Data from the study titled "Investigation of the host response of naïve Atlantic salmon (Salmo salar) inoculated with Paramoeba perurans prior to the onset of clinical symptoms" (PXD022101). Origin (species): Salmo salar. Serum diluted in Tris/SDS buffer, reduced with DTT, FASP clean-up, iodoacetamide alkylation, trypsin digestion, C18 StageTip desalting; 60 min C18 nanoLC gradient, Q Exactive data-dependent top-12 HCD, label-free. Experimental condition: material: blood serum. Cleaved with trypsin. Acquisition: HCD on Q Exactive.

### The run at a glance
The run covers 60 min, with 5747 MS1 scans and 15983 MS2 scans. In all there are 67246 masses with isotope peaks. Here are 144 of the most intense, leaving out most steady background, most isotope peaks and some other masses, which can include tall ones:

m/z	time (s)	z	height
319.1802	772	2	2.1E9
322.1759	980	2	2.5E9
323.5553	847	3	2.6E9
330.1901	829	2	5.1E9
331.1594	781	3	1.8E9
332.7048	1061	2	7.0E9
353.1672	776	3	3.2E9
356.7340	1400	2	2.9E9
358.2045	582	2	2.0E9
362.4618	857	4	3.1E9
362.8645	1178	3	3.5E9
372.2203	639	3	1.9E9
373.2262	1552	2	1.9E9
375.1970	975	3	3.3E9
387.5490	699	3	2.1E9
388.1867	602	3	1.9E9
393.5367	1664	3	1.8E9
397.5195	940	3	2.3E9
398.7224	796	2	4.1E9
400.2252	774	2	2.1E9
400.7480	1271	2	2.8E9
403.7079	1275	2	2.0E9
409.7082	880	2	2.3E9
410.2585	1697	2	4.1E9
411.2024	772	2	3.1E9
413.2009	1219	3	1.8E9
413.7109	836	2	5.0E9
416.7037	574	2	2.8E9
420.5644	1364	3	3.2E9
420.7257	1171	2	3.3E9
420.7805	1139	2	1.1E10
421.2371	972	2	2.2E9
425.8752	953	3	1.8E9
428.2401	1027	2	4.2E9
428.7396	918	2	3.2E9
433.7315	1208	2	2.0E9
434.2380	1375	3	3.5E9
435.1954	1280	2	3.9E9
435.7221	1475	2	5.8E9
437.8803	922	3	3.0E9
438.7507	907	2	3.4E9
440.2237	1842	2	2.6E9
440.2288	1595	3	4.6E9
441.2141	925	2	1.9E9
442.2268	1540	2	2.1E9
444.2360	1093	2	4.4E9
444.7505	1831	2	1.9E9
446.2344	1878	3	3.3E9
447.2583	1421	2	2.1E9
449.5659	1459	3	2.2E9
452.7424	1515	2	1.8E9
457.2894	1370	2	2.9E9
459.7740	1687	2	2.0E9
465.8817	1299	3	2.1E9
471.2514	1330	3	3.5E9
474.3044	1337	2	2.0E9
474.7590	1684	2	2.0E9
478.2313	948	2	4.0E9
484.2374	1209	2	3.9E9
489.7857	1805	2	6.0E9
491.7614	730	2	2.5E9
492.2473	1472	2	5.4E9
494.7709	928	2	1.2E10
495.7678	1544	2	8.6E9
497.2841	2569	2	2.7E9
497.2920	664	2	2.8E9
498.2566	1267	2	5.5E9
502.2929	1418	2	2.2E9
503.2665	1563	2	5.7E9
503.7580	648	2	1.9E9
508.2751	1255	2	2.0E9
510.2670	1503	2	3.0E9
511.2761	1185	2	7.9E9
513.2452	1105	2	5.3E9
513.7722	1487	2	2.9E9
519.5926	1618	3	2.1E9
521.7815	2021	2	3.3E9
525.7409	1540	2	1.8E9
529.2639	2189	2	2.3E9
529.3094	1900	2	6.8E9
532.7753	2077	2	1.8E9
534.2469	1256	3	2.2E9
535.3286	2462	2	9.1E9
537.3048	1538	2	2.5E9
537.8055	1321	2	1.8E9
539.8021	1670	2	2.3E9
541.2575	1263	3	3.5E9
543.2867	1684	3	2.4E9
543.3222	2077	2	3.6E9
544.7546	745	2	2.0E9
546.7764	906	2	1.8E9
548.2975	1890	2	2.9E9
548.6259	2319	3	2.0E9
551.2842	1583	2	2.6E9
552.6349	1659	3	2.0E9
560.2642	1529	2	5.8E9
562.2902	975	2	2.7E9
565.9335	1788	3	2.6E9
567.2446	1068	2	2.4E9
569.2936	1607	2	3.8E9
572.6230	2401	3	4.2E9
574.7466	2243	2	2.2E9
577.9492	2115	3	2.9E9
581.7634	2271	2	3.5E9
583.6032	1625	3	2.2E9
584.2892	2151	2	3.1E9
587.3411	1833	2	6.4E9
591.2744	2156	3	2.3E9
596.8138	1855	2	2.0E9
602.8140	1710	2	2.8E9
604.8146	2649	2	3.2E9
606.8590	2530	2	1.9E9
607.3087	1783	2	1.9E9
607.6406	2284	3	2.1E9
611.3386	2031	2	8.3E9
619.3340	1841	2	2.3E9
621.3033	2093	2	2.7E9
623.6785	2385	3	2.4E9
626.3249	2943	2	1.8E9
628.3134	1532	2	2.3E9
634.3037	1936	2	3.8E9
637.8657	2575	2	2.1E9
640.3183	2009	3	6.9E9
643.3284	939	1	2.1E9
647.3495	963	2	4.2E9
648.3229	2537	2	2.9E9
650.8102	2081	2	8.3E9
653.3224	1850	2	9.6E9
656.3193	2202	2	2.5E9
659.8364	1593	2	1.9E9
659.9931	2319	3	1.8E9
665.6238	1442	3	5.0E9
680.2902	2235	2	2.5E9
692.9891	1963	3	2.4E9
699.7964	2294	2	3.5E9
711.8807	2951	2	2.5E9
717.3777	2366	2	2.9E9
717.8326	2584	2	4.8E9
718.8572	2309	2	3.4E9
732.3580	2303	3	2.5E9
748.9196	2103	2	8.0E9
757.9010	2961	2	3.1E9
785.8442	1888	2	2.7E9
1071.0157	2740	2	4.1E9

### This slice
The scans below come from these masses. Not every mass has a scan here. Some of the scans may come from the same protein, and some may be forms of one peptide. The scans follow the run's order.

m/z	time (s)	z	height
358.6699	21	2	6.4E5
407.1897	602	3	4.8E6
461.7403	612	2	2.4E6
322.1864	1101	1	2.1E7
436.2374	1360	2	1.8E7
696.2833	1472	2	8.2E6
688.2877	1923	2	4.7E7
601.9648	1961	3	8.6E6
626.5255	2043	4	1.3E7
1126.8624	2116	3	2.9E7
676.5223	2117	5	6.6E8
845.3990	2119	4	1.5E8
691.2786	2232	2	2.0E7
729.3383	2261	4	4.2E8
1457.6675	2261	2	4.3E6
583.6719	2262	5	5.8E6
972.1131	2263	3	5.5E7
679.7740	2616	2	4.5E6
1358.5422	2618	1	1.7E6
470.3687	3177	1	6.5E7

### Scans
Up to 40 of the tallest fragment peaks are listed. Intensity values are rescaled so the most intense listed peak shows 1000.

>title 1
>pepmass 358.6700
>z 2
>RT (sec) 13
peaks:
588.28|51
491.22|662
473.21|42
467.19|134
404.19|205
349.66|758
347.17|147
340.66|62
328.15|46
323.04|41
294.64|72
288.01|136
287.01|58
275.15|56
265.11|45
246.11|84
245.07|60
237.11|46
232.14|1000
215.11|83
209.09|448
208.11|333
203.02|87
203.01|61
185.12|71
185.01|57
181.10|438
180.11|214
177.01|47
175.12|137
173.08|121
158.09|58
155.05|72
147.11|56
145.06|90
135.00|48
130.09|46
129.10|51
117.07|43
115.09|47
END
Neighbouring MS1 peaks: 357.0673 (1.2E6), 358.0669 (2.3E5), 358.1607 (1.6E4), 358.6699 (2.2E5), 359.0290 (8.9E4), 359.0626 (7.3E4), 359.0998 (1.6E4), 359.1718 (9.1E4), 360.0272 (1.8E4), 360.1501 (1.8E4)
Best match: QPSGDGR
Assignment confidence: firm
Alternative assignments: none found
Protein: Lectin (LOC106597314, A0A1S3QVR5)
Annotated peaks: 232.14 [y2], 349.66 [p-H2O++], 491.22 [y5], 209.09 [b2-NH3], 208.11 [b2-H2O], 404.19 [y4], 347.17 [y3], 175.12 [y1], 467.19 [b5-H2O], 145.06 [internal SG], 246.11 [y5++], 215.11 [y2-NH3], 294.64 [y6++], 158.09 [y1-NH3], 588.28 [y6], 237.11 [y5-H2O++], 117.07 [internal SG-CO], 473.21 [y5-H2O]

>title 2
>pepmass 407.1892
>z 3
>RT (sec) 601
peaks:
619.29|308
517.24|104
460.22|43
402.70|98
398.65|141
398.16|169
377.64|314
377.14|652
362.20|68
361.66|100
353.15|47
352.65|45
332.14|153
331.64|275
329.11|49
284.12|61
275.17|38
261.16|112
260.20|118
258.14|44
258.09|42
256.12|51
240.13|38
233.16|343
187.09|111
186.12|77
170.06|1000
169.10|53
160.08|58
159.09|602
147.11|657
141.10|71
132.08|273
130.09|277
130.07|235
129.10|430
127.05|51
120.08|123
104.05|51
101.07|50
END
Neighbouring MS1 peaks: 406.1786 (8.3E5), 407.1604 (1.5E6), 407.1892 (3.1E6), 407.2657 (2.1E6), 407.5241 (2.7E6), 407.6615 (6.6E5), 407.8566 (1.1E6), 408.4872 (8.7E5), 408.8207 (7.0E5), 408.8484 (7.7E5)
Best match: WNDK[Carbamidomethyl]PC[Carbamidomethyl]SQK
Assignment confidence: fair
Alternative assignments: none found
Protein: Lectin (LOC106597314, A0A1S3QVR5), if the peptide is right
Annotated peaks: 147.11 [y1], 159.09 [W immonium], 129.10 [y1-H2O], 619.29 [y5], 130.09 [y1-NH3], 517.24 [y8++], 402.70 [y6++], 362.20 [y3], 101.07 [Q immonium], 258.14 [y2-NH3], 460.22 [y7++], 275.17 [y2]

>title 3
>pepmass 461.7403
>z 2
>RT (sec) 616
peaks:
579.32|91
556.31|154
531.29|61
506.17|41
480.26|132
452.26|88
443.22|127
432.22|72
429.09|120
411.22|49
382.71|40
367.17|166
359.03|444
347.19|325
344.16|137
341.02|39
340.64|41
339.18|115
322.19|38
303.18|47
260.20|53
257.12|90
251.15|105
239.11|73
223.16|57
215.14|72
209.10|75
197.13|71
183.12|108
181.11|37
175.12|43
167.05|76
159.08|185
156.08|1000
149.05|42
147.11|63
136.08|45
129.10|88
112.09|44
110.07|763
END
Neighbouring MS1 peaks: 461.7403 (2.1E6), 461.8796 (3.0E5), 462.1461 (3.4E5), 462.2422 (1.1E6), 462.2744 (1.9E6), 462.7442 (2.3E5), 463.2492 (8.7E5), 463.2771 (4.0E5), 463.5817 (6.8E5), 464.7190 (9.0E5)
Best match: TGAHLVSTH
Assignment confidence: firm
Alternative assignments: none found
Protein: Lectin (LOC106597314, A0A1S3QVR5)
Annotated peaks: 156.08 [y1], 110.07 [H immonium], 347.19 [y6++], 159.08 [b2], 367.17 [b4], 556.31 [y5], 344.16 [y3], 480.26 [b5], 443.22 [y4], 339.18 [a4], 251.15 [internal HL], 579.32 [b6], 257.12 [y2], 452.26 [a5], 209.10 [internal AH], 239.11 [y2-H2O], 223.16 [internal HL-CO], 411.22 [y8++], 382.71 [y7++], 322.19 [internal AHL], 181.11 [internal AH-CO]

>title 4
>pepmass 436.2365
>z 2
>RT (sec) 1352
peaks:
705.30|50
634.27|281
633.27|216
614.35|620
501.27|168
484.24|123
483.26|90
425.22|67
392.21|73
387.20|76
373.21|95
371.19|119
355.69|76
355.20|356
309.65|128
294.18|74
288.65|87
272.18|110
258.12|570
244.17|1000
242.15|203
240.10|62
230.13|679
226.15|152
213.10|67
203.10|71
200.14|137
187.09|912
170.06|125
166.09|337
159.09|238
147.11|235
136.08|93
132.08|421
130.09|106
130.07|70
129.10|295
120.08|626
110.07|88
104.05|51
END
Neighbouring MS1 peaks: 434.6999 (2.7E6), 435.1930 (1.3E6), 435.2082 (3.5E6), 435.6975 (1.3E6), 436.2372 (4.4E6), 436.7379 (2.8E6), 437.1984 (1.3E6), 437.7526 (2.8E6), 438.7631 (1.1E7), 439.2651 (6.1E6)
Best match: AWIQEPK
Assignment confidence: firm
Alternative assignments: none found
Protein: Lectin (LOC106597314, A0A1S3QVR5)
Annotated peaks: 244.17 [y2], 230.13 [a2], 614.35 [y5], 258.12 [b2], 355.20 [y3-H2O], 129.10 [y1-H2O], 159.09 [W immonium], 147.11 [y1], 242.15 [internal IQ], 501.27 [y4], 226.15 [y2-H2O], 484.24 [y4-NH3], 371.19 [internal IQE], 130.09 [y1-NH3], 373.21 [y3], 483.26 [y4-H2O], 392.21 [y6-NH3++]

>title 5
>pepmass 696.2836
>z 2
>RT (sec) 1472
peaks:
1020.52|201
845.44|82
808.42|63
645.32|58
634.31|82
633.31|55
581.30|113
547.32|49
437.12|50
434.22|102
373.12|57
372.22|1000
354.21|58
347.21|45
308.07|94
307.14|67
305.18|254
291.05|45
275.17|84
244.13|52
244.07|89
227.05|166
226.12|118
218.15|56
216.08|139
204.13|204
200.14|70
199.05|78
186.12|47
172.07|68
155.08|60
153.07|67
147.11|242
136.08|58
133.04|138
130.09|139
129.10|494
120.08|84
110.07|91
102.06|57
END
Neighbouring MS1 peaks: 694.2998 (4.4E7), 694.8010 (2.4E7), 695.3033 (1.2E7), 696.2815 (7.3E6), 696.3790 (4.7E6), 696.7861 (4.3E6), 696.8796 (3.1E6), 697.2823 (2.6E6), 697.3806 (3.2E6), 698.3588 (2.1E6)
Best match: C[Carbamidomethyl]M[Oxidation]EM[Oxidation]NLFETGK
Assignment confidence: firm
Alternative assignments: none found
Protein: Lectin (LOC106597314, A0A1S3QVR5)
Annotated peaks: 129.10 [y1-H2O], 305.18 [y3], 147.11 [y1], 204.13 [y2], 130.09 [y1-NH3], 133.04 [a1], 581.30 [y5], 434.22 [y4], 308.07 [b2], 244.07 [b2-CH4SO], 120.08 [F immonium], 808.42 [y7], 102.06 [E immonium], 373.12 [b3-CH4SO], 437.12 [b3], 186.12 [y2-H2O]
Looks chimeric with: KAFSLTVTGDPGAK [z=2] - 200.14 [b2], 218.15 [y2], 275.17 [y3], 347.21 [b3], 372.22 [y4], 547.32 [b5], 645.32 [y7], 845.44 [y9]

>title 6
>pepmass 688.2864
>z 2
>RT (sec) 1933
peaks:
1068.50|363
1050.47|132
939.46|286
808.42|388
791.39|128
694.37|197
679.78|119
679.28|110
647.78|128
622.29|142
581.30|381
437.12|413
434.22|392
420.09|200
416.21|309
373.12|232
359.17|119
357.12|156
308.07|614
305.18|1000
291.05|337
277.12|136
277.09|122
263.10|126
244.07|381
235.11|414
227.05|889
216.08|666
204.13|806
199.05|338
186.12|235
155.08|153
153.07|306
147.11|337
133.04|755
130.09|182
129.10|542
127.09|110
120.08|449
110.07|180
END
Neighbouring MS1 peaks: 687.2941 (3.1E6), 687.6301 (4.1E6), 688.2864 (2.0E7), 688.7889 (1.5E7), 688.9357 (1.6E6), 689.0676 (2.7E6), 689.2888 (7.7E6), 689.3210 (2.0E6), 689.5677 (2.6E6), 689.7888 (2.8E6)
Compared with scan 5, the neutral mass is about 15.99 Da lighter. Shared peaks include scan 5's b2, b3, y1, y2, y3, y4, y5 and y7.
Best match: C[Carbamidomethyl]M[Oxidation]EMNLFETGK
Assignment confidence: firm
Alternative assignments: none found
Protein: Lectin (LOC106597314, A0A1S3QVR5)
Annotated peaks: 305.18 [y3], 204.13 [y2], 133.04 [a1], 308.07 [b2], 129.10 [y1-H2O], 120.08 [F immonium], 437.12 [b3], 434.22 [y4], 808.42 [y7], 244.07 [b2-CH4SO], 581.30 [y5], 1068.50 [y9], 147.11 [y1], 416.21 [y4-H2O], 939.46 [y8], 186.12 [y2-H2O], 373.12 [b3-CH4SO], 694.37 [y6], 130.09 [y1-NH3], 277.12 [internal FE], 791.39 [y7-NH3], 277.09 [internal M[Oxidation]E], 359.17 [internal MNL], 679.78 [p-H2O++ isotope], 679.28 [p-H2O++]

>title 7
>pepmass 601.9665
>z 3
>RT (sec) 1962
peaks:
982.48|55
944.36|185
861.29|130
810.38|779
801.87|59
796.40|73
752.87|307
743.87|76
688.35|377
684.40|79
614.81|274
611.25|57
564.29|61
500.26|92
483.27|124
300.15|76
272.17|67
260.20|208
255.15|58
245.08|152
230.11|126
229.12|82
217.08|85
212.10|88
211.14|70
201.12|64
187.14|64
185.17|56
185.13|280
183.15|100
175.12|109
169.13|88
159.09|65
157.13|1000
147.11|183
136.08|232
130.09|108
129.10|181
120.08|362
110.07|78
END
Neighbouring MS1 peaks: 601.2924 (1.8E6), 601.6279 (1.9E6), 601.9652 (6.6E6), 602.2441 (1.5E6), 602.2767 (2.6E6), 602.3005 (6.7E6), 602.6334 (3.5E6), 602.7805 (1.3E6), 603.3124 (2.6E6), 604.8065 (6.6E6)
Best match: ALDEFTQWSSRPNPR
Assignment confidence: firm
Alternative assignments: none found
Protein: Lectin (LOC106597314, A0A1S3QVR5)
Annotated peaks: 157.13 [a2], 810.38 [y13++], 688.35 [y11++], 120.08 [F immonium], 752.87 [y12++], 185.13 [b2], 614.81 [y10++], 245.08 [internal DE], 230.11 [internal TQ], 483.27 [y4], 175.12 [y1], 500.26 [y8++], 212.10 [internal PN], 217.08 [internal DE-CO], 229.12 [internal LD], 300.15 [b3], 743.87 [y12-H2O++], 796.40 [y7-NH3], 272.17 [y2], 159.09 [W immonium], 201.12 [internal LD-CO], 564.29 [y9++], 801.87 [y13-NH3++], 255.15 [y2-NH3], 982.48 [y8-NH3]

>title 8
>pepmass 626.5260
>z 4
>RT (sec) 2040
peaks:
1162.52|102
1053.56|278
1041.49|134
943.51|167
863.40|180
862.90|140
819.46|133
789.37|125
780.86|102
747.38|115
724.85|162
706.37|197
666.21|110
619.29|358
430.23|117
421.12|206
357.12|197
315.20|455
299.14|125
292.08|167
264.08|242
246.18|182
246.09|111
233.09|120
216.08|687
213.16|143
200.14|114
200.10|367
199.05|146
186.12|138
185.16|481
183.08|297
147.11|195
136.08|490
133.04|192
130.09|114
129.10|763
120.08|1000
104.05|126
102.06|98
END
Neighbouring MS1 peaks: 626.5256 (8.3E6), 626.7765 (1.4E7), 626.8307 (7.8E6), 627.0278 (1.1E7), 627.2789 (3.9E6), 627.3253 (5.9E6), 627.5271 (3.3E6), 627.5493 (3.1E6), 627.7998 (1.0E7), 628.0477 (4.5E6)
Best match: C[Carbamidomethyl]MEMNLFETGKWNDKPC[Carbamidomethyl]SQK
Assignment confidence: firm
Alternative assignments: none found
Protein: Lectin (LOC106597314, A0A1S3QVR5)
Annotated peaks: 120.08 [F immonium], 129.10 [y1-H2O], 619.29 [y5], 264.08 [a2], 421.12 [b3], 147.11 [y1], 133.04 [a1], 863.40 [y14++ isotope], 292.08 [b2], 724.85 [y12++], 862.90 [y14++], 104.05 [M immonium], 789.37 [y13++], 747.38 [y6], 130.09 [y1-NH3], 666.21 [b5], 1162.52 [y9], 780.86 [y13-NH3++], 102.06 [E immonium]
Looks chimeric with: AQSFIYIDPAK [z=2] - 200.10 [b2], 315.20 [y3], 430.23 [y4], 706.37 [y6], 819.46 [y7], 1053.56 [y9]

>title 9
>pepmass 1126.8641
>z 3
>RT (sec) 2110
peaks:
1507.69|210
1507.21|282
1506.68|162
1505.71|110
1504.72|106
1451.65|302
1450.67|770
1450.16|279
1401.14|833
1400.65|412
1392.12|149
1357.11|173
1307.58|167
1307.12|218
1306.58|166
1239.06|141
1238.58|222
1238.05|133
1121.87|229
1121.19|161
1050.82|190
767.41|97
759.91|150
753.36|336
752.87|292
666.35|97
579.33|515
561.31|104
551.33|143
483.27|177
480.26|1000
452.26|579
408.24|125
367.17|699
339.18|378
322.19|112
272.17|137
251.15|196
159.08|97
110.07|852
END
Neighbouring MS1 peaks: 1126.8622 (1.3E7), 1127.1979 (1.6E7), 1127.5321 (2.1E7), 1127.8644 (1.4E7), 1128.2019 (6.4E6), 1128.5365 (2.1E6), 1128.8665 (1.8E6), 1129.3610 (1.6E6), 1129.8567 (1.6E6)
Against scan 7, the neutral mass is about 1574.69 Da heavier. The peaks in common include that scan's y2, y4 and y12++.
Best match: TGAHLVSTHNAEENNALDEFTQWSSRPNPR
Assignment confidence: good
Alternative assignments: none found
Protein: Lectin (LOC106597314, A0A1S3QVR5)
Annotated peaks: 480.26 [b5], 110.07 [H immonium], 1450.67 [y25++ isotope], 367.17 [b4], 452.26 [a5], 579.33 [b6], 339.18 [a4], 753.36 [y12++ isotope], 752.87 [y12++], 1450.16 [y25++], 251.15 [internal HL], 483.27 [y4], 1357.11 [y23++], 1306.58 [y22++], 1121.19 [p-NH3+++], 1392.12 [y24-NH3++], 551.33 [a6], 272.17 [y2], 322.19 [internal AHL], 1504.72 [y12], 561.31 [b6-H2O], 159.08 [b2], 666.35 [b7], 767.41 [b8]

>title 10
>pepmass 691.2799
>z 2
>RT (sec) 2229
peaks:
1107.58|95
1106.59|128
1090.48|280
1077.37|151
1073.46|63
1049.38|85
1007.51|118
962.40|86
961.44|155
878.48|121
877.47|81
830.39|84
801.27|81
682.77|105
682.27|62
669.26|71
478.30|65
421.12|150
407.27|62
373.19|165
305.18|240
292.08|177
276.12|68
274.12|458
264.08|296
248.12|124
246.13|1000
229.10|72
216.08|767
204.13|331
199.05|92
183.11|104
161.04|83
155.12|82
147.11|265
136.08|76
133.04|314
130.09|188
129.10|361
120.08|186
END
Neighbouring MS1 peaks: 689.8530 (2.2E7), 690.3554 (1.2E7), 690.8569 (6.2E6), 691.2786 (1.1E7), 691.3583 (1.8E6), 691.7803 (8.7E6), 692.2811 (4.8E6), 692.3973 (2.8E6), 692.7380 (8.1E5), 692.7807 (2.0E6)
Against scan 6, the neutral mass is about 5.99 Da heavier. Recurring here: scan 6's y1, y2 and y3.
Best match: C[Carbamidomethyl]MEMNLFETGK plus a sodium ion in place of a proton (+21.982 Da), site not determined
Assignment confidence: good
Alternative assignments: none found
Protein: Lectin (LOC106597314, A0A1S3QVR5)
Annotated peaks: 129.10 [y1-H2O], 204.13 [y2], 133.04 [a1], 264.08 [a2], 1090.48 [y9], 147.11 [y1], 305.18 [y3], 130.09 [y1-NH3], 120.08 [F immonium], 292.08 [b2], 961.44 [y8], 421.12 [b3], 682.77 [p-NH3++], 1073.46 [y9-NH3], 682.27 [p-H2O++]

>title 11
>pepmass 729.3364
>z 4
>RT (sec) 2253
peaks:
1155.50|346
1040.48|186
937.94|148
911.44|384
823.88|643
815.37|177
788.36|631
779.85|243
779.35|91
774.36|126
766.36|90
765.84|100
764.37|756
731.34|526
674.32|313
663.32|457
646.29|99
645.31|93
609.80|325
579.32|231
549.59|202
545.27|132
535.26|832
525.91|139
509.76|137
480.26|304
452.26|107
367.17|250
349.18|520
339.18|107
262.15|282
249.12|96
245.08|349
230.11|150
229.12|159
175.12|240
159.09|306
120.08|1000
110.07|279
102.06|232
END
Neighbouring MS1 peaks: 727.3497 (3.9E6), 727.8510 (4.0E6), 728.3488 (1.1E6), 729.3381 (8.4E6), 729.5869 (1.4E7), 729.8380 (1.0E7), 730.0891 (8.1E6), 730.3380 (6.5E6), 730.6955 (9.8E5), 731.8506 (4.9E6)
Compared with scan 9, the neutral mass is about 464.25 Da lighter. Shared peaks include that scan's b4, b5 and b6. Shifted by that mass: scan 9's y12 to 1040.48 (y8 here).
Best match: TGAHLVSTHNAEENNALDEFTQWSSR
Assignment confidence: firm
Alternative assignments: none found
Protein: Lectin (LOC106597314, A0A1S3QVR5)
Annotated peaks: 120.08 [F immonium], 535.26 [y4], 764.37 [y6], 823.88 [b16++], 788.36 [b15++], 731.34 [b14++], 349.18 [y3], 663.32 [y5], 911.44 [y7], 245.08 [internal DE], 1155.50 [y9], 609.80 [b12++], 674.32 [b13++], 159.09 [W immonium], 480.26 [b5], 262.15 [y2], 110.07 [H immonium], 367.17 [b4], 779.85 [b15-NH3++], 175.12 [y1], 102.06 [E immonium], 579.32 [b6], 549.59 [b16+++], 1040.48 [y8], 815.37 [b16-NH3++], 229.12 [internal LD], 230.11 [b3], 937.94 [b18++], 525.91 [b15+++], 509.76 [b10++], 545.27 [b11++], 452.26 [a5], 339.18 [a4], 646.29 [y5-NH3], 249.12 [internal FT], 645.31 [y5-H2O], 779.35 [y20+++]

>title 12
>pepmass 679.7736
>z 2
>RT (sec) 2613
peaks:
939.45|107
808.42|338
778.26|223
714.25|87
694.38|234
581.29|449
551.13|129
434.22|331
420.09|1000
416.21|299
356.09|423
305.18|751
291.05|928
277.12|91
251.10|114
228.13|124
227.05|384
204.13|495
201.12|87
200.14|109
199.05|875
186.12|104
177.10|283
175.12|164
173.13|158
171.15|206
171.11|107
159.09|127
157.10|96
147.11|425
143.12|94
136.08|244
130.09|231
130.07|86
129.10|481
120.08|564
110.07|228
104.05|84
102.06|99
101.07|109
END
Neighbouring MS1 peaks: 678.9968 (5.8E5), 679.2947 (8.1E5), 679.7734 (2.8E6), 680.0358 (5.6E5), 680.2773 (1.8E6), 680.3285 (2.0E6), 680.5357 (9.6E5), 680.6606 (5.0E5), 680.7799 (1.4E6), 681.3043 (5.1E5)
Compared with scan 6, this peptide measures about 17.03 Da lighter. Shared peaks include scan 6's y1, y2, y3, y4, y5, y6 and y7. Moved by the same mass: scan 6's b2 to 291.05, b3 to 420.09.
Best match: C[Pyro-carbamidomethyl]M[Oxidation]EMNLFETGK
Assignment confidence: good
Alternative assignments: none found
Protein: Lectin (LOC106597314, A0A1S3QVR5)
Annotated peaks: 420.09 [b3], 291.05 [b2], 305.18 [y3], 120.08 [F immonium], 204.13 [y2], 129.10 [y1-H2O], 581.29 [y5], 147.11 [y1], 356.09 [b3-CH4SO], 227.05 [b2-CH4SO], 808.42 [y7], 434.22 [y4], 416.21 [y4-H2O], 694.38 [y6], 130.09 [y1-NH3], 778.26 [b6], 551.13 [b4], 228.13 [internal NL], 200.14 [internal NL-CO], 186.12 [y2-H2O], 102.06 [E immonium], 277.12 [internal FE], 104.05 [M immonium]

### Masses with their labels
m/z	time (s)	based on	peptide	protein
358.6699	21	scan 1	QPSGDGR	Lectin (A0A1S3QVR5)
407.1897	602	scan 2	WNDK[Carbamidomethyl]PC[Carbamidomethyl]SQK (uncertain)	Lectin (A0A1S3QVR5), if the peptide is right
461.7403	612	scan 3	TGAHLVSTH	Lectin (A0A1S3QVR5)
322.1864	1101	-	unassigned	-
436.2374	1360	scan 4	AWIQEPK	Lectin (A0A1S3QVR5)
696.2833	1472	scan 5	C[Carbamidomethyl]M[Oxidation]EM[Oxidation]NLFETGK	Lectin (A0A1S3QVR5)
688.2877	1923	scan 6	C[Carbamidomethyl]M[Oxidation]EMNLFETGK	Lectin (A0A1S3QVR5)
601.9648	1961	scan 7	ALDEFTQWSSRPNPR	Lectin (A0A1S3QVR5)
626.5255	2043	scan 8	C[Carbamidomethyl]MEMNLFETGKWNDKPC[Carbamidomethyl]SQK	Lectin (A0A1S3QVR5)
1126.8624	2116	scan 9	TGAHLVSTHNAEENNALDEFTQWSSRPNPR	Lectin (A0A1S3QVR5)
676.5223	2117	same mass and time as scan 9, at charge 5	TGAHLVSTHNAEENNALDEFTQWSSRPNPR	Lectin (A0A1S3QVR5)
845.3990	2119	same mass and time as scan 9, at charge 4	TGAHLVSTHNAEENNALDEFTQWSSRPNPR	Lectin (A0A1S3QVR5)
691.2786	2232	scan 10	C[Carbamidomethyl]MEMNLFETGK + a sodium ion in place of a proton (+21.982 Da) (site open)	Lectin (A0A1S3QVR5)
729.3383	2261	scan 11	TGAHLVSTHNAEENNALDEFTQWSSR	Lectin (A0A1S3QVR5)
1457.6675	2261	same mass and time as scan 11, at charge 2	TGAHLVSTHNAEENNALDEFTQWSSR	Lectin (A0A1S3QVR5)
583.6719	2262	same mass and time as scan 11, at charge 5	TGAHLVSTHNAEENNALDEFTQWSSR	Lectin (A0A1S3QVR5)
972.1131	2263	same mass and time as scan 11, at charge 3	TGAHLVSTHNAEENNALDEFTQWSSR	Lectin (A0A1S3QVR5)
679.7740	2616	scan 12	C[Pyro-carbamidomethyl]M[Oxidation]EMNLFETGK	Lectin (A0A1S3QVR5)
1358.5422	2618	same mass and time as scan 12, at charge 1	C[Pyro-carbamidomethyl]M[Oxidation]EMNLFETGK	Lectin (A0A1S3QVR5)
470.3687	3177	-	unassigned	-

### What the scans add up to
- Scans 1, 3, 4, 5, 6, 7, 8, 9, 10, 11 and 12: 8 peptides of Lectin (LOC106597314, A0A1S3QVR5). These scans cover residues 75-104 and 133-166 of its 201 residues. Scan 2 may belong here too.